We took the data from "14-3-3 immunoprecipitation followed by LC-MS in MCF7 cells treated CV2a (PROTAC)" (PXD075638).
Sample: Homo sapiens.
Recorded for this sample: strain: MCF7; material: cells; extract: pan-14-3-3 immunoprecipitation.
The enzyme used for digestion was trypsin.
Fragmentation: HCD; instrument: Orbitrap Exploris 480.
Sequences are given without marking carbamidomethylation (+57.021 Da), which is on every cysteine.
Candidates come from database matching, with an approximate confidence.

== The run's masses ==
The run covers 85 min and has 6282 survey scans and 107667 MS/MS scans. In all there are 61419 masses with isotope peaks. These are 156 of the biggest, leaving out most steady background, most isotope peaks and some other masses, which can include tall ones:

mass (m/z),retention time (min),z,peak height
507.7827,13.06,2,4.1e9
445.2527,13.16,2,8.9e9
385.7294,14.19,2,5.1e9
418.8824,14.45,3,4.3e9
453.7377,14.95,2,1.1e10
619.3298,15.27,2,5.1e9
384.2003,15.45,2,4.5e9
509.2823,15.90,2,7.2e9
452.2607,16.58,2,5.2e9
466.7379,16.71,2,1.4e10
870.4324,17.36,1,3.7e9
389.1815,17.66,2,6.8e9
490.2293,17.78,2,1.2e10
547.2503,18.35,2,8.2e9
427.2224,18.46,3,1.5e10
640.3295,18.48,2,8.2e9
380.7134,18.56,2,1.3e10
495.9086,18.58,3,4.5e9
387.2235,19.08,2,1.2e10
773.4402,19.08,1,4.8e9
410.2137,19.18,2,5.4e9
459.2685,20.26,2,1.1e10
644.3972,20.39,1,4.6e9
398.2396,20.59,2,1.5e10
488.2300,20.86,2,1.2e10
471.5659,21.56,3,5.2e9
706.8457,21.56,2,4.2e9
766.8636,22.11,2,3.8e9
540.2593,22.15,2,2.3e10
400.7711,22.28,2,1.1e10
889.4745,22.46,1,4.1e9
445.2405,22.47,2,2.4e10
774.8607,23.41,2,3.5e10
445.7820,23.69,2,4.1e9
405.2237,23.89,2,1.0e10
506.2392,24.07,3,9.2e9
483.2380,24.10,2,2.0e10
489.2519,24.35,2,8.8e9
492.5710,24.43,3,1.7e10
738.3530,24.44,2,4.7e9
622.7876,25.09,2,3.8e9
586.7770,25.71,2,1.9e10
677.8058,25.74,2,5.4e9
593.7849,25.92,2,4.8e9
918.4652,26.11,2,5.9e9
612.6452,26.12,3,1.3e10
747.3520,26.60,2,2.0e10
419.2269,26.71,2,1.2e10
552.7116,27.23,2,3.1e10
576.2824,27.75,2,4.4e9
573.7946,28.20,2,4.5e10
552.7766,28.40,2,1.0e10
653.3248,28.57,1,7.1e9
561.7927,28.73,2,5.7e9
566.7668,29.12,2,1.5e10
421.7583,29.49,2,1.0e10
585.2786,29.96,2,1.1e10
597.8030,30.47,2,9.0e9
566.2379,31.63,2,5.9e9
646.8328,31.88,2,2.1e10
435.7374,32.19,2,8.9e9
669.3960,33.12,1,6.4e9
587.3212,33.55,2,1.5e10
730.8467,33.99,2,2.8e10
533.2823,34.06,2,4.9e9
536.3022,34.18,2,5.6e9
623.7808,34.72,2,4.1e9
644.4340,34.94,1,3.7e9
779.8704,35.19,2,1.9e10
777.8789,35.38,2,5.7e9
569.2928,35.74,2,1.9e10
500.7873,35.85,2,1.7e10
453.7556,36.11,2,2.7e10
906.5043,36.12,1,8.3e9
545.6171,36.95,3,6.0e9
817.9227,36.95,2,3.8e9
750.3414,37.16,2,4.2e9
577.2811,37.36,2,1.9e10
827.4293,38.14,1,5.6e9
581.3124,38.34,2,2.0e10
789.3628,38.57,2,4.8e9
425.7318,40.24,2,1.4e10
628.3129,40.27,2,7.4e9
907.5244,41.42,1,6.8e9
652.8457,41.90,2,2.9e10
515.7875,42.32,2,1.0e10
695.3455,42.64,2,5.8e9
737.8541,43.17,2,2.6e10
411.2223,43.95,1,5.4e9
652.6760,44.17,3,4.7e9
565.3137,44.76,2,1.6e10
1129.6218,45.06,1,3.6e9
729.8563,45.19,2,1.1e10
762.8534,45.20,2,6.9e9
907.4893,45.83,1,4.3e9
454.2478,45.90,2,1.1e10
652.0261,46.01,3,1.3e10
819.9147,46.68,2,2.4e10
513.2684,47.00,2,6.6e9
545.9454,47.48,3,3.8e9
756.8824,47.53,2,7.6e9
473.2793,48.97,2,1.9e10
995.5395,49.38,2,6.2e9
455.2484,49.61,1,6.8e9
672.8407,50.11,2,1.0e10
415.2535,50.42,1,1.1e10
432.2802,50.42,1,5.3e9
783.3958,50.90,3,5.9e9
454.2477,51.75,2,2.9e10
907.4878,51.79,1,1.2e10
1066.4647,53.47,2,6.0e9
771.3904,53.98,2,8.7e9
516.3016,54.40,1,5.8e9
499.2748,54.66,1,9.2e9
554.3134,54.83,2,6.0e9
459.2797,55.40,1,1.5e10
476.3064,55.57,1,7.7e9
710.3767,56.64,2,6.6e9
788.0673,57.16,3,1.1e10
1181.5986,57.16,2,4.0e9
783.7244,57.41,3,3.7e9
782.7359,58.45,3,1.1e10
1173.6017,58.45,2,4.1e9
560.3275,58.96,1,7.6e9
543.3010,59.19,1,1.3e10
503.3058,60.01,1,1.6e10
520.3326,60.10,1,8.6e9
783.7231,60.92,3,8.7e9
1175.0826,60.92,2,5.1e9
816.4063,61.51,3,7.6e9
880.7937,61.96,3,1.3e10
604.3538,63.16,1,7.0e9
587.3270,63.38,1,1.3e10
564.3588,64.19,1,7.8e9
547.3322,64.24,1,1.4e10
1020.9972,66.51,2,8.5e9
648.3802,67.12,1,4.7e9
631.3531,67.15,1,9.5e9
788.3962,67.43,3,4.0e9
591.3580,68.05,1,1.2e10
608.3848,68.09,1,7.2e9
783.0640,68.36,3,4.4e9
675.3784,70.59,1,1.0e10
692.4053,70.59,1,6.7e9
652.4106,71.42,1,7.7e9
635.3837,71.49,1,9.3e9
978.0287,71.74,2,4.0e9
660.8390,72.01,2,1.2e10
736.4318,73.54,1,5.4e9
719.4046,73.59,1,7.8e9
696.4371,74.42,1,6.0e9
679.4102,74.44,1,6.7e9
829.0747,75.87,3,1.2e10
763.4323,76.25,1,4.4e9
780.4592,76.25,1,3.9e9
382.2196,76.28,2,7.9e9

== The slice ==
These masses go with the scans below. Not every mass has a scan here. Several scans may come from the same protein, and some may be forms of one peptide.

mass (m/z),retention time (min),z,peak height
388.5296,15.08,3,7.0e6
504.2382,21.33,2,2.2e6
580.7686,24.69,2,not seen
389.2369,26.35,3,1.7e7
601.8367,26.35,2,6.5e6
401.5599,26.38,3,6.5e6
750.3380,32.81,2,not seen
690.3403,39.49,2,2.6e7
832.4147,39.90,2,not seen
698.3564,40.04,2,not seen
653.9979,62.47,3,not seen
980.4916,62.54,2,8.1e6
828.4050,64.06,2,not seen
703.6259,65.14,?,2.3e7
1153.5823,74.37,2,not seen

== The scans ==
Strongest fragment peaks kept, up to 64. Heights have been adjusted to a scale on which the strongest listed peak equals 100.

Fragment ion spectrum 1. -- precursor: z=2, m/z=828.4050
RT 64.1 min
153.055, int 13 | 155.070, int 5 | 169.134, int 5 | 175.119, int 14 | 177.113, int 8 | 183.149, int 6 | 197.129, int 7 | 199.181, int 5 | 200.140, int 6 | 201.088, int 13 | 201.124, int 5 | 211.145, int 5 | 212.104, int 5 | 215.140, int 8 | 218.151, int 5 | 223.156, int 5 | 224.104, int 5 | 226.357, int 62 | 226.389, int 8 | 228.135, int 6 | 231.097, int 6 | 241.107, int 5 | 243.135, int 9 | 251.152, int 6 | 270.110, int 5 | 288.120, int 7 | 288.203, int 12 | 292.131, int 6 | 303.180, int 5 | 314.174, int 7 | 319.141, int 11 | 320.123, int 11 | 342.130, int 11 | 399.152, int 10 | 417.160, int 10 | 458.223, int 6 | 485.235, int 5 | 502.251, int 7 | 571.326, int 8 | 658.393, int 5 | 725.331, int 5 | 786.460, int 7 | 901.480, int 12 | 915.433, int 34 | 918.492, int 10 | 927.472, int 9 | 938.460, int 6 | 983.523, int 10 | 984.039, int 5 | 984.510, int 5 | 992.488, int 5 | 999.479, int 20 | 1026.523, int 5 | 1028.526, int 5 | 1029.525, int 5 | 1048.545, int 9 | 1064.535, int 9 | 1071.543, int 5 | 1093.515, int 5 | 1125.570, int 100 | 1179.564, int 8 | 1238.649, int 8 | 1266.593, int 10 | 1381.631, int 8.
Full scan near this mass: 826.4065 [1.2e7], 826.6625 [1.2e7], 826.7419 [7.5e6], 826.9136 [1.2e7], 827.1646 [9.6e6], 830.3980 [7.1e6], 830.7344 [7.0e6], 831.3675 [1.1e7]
Ion assignments: y10 1125.570, y8 915.433, y1 175.119, b4 417.160, b4-H2O 399.152, y11 1238.649, b3 288.120, int AEL 314.174, y8++ 458.223, b3-H2O 270.110, y9 isotope 1029.525, y9 1028.526
Best hit: ESAELPLPAGWEEAR with an M+1 precursor
How sure: probable, 85%
From: Protein WWC3 (WWC3, Q9ULE0)

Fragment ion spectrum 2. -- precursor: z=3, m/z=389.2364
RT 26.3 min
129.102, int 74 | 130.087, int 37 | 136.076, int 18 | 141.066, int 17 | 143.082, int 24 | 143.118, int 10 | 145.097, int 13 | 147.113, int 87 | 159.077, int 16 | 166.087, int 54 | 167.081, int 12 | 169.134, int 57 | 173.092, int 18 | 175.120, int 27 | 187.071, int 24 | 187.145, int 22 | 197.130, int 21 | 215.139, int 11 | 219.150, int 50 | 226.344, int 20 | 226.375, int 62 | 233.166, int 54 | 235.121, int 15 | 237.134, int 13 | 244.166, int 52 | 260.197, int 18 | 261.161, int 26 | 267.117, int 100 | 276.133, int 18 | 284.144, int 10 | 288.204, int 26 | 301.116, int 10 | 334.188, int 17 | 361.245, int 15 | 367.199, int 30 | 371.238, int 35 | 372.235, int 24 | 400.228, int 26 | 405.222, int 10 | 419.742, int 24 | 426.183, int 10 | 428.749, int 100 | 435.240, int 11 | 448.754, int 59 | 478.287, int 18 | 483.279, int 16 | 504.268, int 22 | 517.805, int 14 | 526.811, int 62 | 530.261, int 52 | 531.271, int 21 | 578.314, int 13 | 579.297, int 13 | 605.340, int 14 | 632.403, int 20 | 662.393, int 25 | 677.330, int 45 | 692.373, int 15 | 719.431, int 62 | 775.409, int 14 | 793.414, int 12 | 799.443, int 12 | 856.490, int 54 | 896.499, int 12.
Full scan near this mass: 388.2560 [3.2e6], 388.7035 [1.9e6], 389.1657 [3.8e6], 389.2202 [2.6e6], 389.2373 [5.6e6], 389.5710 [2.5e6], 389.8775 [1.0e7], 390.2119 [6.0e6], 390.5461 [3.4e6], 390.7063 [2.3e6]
Ion assignments: y8++ 428.749, y1 147.113, y1-H2O 129.102, y10++ 526.811, y7 719.431, y8 856.490, y1-NH3 130.087, y8-H2O++ 419.742, y6 632.403, y9++ 478.287, y2 260.197, int PVH 334.188, b7 692.373, y3 361.245, y10-H2O++ 517.805
Best hit: IPVHSSALTLK
How sure: secure, 99%
From: Protein WWC3 (WWC3, Q9ULE0)

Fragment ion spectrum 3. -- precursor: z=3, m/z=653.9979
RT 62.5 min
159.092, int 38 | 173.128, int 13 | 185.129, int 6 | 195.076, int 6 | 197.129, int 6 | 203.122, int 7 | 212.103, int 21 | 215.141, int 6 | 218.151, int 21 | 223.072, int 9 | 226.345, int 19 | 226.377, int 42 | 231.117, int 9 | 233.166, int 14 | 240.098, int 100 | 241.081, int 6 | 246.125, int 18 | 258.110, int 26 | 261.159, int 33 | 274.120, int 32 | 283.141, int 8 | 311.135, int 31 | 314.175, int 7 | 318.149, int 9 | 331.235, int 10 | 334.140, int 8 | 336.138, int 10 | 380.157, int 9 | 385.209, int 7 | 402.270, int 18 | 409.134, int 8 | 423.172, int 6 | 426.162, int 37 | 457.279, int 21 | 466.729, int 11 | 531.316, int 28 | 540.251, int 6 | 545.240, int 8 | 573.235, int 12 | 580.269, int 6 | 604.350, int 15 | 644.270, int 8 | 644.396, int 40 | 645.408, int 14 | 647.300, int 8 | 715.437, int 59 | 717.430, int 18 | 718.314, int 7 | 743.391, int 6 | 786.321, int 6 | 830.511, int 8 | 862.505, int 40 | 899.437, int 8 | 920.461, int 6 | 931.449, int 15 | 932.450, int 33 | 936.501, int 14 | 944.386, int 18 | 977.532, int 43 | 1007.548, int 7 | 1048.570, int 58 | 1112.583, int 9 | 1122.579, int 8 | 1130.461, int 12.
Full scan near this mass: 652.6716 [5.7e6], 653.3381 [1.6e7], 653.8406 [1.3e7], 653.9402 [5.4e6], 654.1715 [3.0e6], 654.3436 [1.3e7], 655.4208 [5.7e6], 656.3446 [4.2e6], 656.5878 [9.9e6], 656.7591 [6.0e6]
Ion assignments: imm. W 159.092, y2 261.159, y4 457.279, b8 944.386, y6 717.430, y5 604.350, b9 1130.461, y7 830.511, b6 786.321
Best hit: CRPQEDTGWLLFPVNK
How sure: probable, 90%
From: Epiplakin (EPPK1, P58107)
Probably co-isolated: EQADFALEALAK (2+, m/z 653.34): y2 218.151, b2 258.110, y3 331.235, y4 402.270, y5 531.316, y6 644.396, y7 715.437, y8 862.505, y9 977.532, y10 1048.570

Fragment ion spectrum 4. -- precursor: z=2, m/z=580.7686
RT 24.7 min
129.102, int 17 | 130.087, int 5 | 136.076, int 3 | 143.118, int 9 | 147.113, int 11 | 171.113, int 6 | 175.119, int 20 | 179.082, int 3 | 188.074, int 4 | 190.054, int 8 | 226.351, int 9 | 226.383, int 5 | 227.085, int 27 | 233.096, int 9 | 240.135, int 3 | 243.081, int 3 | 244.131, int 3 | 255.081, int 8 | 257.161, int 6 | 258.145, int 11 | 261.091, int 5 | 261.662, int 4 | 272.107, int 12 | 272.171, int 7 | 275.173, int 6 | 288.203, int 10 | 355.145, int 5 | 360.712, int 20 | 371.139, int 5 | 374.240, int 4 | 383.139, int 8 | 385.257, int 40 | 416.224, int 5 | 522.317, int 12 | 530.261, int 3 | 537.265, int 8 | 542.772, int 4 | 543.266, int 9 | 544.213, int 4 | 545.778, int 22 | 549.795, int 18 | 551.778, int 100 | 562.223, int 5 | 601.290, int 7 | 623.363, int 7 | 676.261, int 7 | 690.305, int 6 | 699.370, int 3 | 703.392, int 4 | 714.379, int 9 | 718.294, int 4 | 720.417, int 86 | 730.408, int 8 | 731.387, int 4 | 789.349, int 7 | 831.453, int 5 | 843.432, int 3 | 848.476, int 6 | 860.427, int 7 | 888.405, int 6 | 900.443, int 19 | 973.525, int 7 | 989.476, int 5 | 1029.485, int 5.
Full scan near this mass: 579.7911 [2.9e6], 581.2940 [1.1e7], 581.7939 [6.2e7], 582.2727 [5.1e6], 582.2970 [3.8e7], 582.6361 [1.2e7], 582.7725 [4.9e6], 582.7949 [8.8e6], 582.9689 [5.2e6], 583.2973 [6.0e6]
Ion assignments: y1 175.119, y8 900.443, a2 233.096, y6 714.379, y5 601.290, y2 272.171, b2 261.091, y9 1029.485, y7 843.432, b2-H2O 243.081, y4 530.261
Best hit: MEGELAEEPR
How sure: probable, 90%
From: Protein naked cuticle homolog 2 (NKD2, Q969F2)

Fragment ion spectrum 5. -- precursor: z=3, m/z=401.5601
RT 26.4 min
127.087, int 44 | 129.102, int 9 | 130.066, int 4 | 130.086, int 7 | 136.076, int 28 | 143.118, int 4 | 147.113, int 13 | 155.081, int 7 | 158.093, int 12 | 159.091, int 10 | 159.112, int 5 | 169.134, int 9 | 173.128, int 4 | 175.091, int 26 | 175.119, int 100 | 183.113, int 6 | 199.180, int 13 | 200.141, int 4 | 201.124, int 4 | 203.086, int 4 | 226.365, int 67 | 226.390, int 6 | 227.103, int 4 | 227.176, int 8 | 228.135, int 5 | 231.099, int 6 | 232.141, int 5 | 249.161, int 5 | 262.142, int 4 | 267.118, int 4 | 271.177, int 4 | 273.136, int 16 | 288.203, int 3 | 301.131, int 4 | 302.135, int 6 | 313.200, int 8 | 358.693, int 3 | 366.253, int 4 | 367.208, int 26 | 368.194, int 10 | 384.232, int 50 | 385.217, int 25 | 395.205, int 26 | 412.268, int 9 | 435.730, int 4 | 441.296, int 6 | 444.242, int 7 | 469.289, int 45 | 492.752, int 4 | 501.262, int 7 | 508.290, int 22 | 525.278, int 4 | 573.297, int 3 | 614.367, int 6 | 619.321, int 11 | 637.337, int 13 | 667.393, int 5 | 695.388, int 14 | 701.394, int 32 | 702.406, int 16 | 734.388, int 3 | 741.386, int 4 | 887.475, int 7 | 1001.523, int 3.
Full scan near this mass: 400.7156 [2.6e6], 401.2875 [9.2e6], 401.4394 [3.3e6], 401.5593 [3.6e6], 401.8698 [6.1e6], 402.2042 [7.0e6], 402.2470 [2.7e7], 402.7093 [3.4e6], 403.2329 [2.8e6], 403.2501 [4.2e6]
Ion assignments: y1 175.119, b5 469.289, imm. Y 136.076, y3 395.205, y4 508.290, b7 695.388, y5 637.337, y1-NH3 158.093, y5-H2O 619.321, b4 412.268, b3 313.200, a5 441.296, y2 232.141, a7 667.393, y6-H2O++ 358.693, y6 734.388
Best hit: RGVVGPELYGR
How sure: secure, 99%
From: Epiplakin (EPPK1, P58107)

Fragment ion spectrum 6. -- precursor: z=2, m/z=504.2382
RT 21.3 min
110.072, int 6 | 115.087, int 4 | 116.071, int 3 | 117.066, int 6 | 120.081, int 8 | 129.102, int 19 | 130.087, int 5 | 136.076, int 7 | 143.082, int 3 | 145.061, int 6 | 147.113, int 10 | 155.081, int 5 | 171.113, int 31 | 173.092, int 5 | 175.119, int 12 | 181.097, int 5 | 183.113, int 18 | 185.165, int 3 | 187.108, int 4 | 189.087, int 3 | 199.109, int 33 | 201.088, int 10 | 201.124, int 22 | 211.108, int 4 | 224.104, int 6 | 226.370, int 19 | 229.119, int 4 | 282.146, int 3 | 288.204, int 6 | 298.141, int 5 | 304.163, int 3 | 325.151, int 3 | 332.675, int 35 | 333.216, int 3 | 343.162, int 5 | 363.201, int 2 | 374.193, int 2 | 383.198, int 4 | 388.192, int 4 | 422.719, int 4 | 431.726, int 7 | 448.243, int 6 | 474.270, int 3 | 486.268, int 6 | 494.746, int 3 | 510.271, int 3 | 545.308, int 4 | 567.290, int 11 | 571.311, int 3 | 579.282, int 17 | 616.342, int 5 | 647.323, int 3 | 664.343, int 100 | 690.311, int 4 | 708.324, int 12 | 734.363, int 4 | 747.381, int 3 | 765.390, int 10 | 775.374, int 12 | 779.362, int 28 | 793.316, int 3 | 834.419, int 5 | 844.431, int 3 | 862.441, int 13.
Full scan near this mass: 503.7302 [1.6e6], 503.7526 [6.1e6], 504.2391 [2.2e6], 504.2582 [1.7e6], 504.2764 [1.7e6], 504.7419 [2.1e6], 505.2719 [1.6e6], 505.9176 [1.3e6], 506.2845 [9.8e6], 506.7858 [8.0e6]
Ion assignments: y7 779.362, a2 201.124, y1-H2O 129.102, y5 579.282, y6 708.324, y1 147.113, y4 448.243, y1-NH3 130.087, b2 229.119, y6-H2O 690.311, b2-H2O 211.108, b3-H2O 282.146, y3 333.216
Best hit: EVAEMDSVK
How sure: secure, 99%
From: Epiplakin (EPPK1, P58107)
Probably co-isolated: SSSMAAGLER (2+, m/z 504.74): y1 175.119, y2 304.163, y4 474.270, y5 545.308, y6 616.342, y7 747.381, y8 834.419

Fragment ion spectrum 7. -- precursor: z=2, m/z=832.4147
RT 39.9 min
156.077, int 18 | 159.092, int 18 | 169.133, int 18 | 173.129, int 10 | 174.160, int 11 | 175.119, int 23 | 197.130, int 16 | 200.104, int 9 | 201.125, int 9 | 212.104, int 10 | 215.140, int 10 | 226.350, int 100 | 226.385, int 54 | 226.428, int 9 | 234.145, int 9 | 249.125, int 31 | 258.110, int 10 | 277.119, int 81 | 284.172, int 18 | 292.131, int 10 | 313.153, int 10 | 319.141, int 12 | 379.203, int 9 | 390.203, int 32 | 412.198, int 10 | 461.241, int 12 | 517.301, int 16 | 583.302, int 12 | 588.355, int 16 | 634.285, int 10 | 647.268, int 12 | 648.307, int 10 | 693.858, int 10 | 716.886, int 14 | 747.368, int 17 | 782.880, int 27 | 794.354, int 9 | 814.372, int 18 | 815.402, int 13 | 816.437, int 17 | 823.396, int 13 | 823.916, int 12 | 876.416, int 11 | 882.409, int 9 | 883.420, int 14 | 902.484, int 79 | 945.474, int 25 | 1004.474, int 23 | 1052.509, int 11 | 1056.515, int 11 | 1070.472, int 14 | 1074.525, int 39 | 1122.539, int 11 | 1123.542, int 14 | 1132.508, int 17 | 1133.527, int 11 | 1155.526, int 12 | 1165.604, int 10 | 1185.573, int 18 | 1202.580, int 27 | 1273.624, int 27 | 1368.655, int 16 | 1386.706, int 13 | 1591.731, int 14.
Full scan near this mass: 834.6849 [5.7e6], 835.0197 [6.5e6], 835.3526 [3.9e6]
Ion assignments: b2 277.119, y8 1074.525, b3 390.203, a2 249.125, y9 1202.580, y10 1273.624, y7 945.474, y2 284.172, y6 816.437, precursor-NH3++ 823.396, y11 1386.706, b4 461.241, y8-H2O 1056.515, y11++ 693.858
Best hit: FELAQEEYQQLHK with an M+1 precursor
How sure: secure, 99%
From: Protein WWC3 (WWC3, Q9ULE0)

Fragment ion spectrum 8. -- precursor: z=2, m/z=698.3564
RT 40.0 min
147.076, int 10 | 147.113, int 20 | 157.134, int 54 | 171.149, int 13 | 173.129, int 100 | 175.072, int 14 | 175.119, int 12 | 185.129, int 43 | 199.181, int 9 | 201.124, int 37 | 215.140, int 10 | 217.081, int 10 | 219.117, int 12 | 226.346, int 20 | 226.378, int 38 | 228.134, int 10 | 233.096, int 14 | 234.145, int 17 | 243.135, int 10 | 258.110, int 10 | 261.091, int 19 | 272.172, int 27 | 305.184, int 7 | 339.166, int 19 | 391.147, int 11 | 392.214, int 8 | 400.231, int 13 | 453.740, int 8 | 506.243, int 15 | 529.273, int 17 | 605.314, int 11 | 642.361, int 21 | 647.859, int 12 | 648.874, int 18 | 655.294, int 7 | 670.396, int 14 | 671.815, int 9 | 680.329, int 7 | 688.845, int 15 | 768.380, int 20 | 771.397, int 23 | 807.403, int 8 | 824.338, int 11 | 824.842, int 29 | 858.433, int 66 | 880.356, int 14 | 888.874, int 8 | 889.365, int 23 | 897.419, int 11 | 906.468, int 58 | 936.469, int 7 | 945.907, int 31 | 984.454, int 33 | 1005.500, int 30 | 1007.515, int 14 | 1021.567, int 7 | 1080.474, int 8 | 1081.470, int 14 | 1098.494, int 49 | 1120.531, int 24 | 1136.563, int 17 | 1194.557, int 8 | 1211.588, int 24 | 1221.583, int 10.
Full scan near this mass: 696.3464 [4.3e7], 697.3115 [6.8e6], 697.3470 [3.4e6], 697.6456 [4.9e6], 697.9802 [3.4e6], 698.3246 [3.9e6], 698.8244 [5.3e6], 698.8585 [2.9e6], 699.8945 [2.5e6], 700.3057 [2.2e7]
Ion assignments: a2 157.134, y9 1098.494, b2 185.129, y8 984.454, y10 1211.588, y6 768.380, y1 147.113, y4 506.243, y9-NH3 1081.470, y5 605.314, y7 897.419, y10-NH3 1194.557, y9-H2O 1080.474
Best hit: ALLNSEYVTEEK
How sure: secure, 99%
From: Epiplakin (EPPK1, P58107)

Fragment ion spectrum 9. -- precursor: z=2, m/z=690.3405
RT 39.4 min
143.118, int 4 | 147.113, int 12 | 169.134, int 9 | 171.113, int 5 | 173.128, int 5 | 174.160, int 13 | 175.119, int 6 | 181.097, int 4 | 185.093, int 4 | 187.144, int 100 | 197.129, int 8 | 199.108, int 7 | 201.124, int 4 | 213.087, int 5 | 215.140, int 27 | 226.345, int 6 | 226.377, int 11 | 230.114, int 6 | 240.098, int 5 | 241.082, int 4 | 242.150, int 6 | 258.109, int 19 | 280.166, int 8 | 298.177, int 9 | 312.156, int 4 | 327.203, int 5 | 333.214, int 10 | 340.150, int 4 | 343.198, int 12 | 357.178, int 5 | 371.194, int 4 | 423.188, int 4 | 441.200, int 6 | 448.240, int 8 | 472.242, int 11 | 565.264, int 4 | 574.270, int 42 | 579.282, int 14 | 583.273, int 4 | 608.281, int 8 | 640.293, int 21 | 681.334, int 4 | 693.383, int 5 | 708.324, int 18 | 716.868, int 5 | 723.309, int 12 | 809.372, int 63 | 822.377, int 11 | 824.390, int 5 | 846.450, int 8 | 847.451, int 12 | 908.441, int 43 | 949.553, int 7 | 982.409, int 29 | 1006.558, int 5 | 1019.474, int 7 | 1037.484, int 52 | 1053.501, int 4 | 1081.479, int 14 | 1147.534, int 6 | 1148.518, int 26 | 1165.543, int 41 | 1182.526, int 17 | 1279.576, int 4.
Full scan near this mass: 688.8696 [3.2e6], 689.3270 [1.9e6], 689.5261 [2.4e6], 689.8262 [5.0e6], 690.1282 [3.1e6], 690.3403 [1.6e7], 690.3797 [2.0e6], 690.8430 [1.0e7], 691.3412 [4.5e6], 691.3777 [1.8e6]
Ion assignments: a2 187.144, y7 809.372, y9 1037.484, y8 908.441, y10-H2O++ 574.270, y10 1165.543, b2 215.140, y10-NH3 1148.518, int QE 258.109, y6 708.324, y5 579.282, y1 147.113, b3 343.198, b4 472.242, y3 333.214, y4 448.240, b2-H2O 197.129, y9-H2O 1019.474, int LQ 242.150, int QE-CO 230.114, y10-H2O 1147.534, int QEV 357.178, int VT-CO 173.128, int QE-H2O 240.098, y10++ 583.273, int VT 201.124, precursor-H2O++ 681.334, int LQE 371.194
Best hit: TLQEVTEMDSVK
How sure: secure, 99%
From: Epiplakin (EPPK1, P58107)
Probably co-isolated: VPTVCVDMSTNR (2+, m/z 689.83): y1 175.119, b3 298.177, y5 608.281, y6 723.309, y7 822.377, y8 982.409, y9 1081.479, y10 1182.526, y11 1279.576

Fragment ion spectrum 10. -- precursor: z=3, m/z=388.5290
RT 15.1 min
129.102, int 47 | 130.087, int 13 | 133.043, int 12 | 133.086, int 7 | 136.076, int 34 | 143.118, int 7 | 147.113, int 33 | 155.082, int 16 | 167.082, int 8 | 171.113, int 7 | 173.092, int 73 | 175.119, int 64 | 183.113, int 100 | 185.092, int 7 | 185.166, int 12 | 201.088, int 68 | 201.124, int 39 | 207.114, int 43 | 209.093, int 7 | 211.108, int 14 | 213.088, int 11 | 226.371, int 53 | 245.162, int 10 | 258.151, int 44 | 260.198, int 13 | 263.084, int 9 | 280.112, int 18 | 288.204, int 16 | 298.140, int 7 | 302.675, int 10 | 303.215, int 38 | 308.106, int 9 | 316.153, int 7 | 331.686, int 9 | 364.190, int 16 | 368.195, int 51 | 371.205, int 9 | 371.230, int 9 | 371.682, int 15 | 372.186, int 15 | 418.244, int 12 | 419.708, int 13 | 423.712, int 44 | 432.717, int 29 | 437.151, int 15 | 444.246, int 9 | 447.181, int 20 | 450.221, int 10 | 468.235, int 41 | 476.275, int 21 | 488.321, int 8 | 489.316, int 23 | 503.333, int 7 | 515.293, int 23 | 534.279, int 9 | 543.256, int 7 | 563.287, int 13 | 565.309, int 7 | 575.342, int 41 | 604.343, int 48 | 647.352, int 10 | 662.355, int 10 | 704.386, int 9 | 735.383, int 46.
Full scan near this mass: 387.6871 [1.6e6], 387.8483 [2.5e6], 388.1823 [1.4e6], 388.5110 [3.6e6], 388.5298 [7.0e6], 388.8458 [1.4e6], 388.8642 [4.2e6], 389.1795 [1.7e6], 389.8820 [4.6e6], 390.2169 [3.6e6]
Compared with scan 6, this peptide measures about 156.10 Da heavier. Moved by the same mass: that scan's y1 to 303.215 (y2 here), y3 to 489.316 (y4 here), y4 to 604.343 (y5 here), y5 to 735.383 (y6 here).
Ion assignments: y1 175.119, y6++ 368.195, y5 604.343, y6 735.383, y7-H2O++ 423.712, y8++ 468.235, a2 201.124, y2 303.215, y7++ 432.717, y4 489.316, b2-H2O 211.108, y4++ 245.162, y5++ 302.675
Best hit: EVAEMDSVKR
How sure: secure, 99%
From: Epiplakin (EPPK1, P58107)

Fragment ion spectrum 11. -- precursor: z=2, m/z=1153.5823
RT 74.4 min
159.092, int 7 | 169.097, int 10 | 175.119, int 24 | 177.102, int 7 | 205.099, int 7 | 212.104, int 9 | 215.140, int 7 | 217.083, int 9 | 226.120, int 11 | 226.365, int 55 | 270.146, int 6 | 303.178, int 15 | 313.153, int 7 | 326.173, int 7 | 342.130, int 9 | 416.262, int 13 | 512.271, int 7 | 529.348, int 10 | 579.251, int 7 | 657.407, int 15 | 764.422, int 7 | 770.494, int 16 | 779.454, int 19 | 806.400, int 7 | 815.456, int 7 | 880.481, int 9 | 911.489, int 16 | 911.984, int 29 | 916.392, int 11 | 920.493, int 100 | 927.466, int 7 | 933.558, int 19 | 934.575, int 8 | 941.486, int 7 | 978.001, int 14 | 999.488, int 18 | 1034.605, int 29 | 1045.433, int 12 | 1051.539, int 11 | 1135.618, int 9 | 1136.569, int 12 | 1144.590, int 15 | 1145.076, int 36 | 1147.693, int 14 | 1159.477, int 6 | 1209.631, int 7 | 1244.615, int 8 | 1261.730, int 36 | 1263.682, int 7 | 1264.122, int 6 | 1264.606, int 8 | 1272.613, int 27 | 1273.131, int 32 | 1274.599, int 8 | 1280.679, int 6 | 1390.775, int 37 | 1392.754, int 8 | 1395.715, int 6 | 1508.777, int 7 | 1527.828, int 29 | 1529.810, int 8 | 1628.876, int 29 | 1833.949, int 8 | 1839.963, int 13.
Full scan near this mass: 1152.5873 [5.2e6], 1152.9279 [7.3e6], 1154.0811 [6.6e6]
Ion assignments: y15++ 920.493, y11 1390.775, precursor-NH3++ 1145.076, y10 1261.730, y8 1034.605, y12 1527.828, y15-NH3++ 911.984, y13 1628.876, y1 175.119, y7 933.558, y15-H2O++ 911.489, y6 770.494, y5 657.407, precursor-H2O++ 1144.590, y2 303.178, y9 1147.693, y16++ 978.001, y3 416.262, y15 1839.963, b9 1045.433, b8 916.392, y17++ 1051.539, y4 529.348, int PN 212.104, y12++ 764.422, a2 177.102, int PNT 313.153, int LT 215.140, b2 205.099, int PNTHE 579.251, b10 1159.477
Best hit: GFFDPNTHENLTYLQLLQR
How sure: secure, 99%
From: Epiplakin (EPPK1, P58107)

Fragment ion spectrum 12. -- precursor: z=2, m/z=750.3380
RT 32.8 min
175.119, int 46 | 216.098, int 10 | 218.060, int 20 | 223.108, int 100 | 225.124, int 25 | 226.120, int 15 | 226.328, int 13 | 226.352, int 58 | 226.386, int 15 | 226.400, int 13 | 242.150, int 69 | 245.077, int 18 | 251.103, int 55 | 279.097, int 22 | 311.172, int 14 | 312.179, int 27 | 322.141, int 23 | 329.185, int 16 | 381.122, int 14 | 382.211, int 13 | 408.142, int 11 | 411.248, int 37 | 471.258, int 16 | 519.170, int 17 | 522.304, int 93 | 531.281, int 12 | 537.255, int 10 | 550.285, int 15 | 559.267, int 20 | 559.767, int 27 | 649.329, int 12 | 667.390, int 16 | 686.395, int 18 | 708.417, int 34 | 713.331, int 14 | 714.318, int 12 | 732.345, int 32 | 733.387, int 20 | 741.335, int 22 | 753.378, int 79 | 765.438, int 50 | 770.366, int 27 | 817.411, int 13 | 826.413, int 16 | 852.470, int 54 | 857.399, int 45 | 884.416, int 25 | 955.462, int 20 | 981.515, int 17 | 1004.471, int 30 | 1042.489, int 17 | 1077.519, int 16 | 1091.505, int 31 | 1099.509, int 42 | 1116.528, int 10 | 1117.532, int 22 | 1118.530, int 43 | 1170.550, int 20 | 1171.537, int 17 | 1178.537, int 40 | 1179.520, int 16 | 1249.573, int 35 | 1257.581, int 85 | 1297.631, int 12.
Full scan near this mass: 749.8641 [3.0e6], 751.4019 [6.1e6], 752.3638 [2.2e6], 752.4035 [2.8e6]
Ion assignments: a2 223.108, b2 251.103, y8 857.399, y11 1178.537, y12 1249.573, y10 1091.505, y9 1004.471, y7 770.366, b3 322.141, precursor-H2O++ 741.335, y5 550.285, y10-H2O++ 537.255
Best hit: SYASSFSGYSTNTK
How sure: secure, 99%
From: Protein WWC3 (WWC3, Q9ULE0)

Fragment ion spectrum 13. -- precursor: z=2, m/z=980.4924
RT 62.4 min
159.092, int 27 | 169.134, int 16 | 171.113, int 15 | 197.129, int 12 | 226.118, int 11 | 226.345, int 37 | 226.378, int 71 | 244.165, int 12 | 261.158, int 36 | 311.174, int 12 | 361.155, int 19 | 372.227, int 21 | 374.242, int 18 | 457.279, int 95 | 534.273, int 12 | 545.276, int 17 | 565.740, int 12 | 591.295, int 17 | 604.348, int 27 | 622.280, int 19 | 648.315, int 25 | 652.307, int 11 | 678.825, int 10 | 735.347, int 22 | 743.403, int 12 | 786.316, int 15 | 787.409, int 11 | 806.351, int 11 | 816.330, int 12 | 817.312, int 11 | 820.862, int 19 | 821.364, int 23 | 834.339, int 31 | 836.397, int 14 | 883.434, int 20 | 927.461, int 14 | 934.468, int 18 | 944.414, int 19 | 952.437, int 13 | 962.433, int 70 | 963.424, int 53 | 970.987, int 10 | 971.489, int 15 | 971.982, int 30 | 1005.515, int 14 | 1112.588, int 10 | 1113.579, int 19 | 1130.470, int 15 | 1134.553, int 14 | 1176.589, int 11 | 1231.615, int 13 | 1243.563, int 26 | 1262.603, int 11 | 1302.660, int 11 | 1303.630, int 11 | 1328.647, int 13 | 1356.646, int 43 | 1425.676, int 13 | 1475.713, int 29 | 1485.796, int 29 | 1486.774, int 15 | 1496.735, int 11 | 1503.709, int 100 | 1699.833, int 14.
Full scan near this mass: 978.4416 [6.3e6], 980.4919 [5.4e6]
The same neutral mass as scan 3, in a different charge state and at about the same time. Shared peaks include scan 3's b6, b9, y2, y4 and y5.
Ion assignments: b12 1503.709, y4 457.279, b11 1356.646, y2 261.158, precursor-NH3++ 971.982, a12 1475.713, y5 604.348, imm. W 159.092, b10 1243.563, b10++ 622.280, int LLF 374.242, b6 786.316, precursor-H2O++ 971.489, b9 1130.470, b14 1699.833, a11 1328.647, b9++ 565.740, int PVN 311.174, b11++ 678.825
Best hit: CRPQEDTGWLLFPVNK
How sure: probable, 90%
From: Epiplakin (EPPK1, P58107)

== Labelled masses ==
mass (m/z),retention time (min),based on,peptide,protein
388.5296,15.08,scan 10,EVAEMDSVKR,EPPK1
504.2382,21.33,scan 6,EVAEMDSVK,EPPK1
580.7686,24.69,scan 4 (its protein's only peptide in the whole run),MEGELAEEPR,NKD2 (rests on one peptide)
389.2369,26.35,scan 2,IPVHSSALTLK,WWC3
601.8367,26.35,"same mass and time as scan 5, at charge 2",RGVVGPELYGR,EPPK1
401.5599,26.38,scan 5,RGVVGPELYGR,EPPK1
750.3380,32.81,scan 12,SYASSFSGYSTNTK,WWC3
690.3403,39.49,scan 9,TLQEVTEMDSVK,EPPK1
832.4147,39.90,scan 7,FELAQEEYQQLHK with an M+1 precursor,WWC3
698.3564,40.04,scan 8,ALLNSEYVTEEK,EPPK1
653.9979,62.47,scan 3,CRPQEDTGWLLFPVNK,EPPK1
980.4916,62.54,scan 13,CRPQEDTGWLLFPVNK,EPPK1
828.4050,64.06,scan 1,ESAELPLPAGWEEAR with an M+1 precursor,WWC3
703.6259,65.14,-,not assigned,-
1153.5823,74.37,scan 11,GFFDPNTHENLTYLQLLQR,EPPK1

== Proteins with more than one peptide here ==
- Scans 1, 2, 7 and 12: 4 peptides of Protein WWC3 (WWC3, Q9ULE0). These scans cover residues 55-69, 174-186, 194-207 and 798-808 of its 1216 residues.
- Scans 3, 5, 6, 8, 9, 10, 11 and 13: 7 peptides of Epiplakin (EPPK1, P58107). These scans cover residues 990-1000, 1556-1565, 2072-2087, 2124-2135, 2742-2753 and 5053-5071 of its 5088 residues.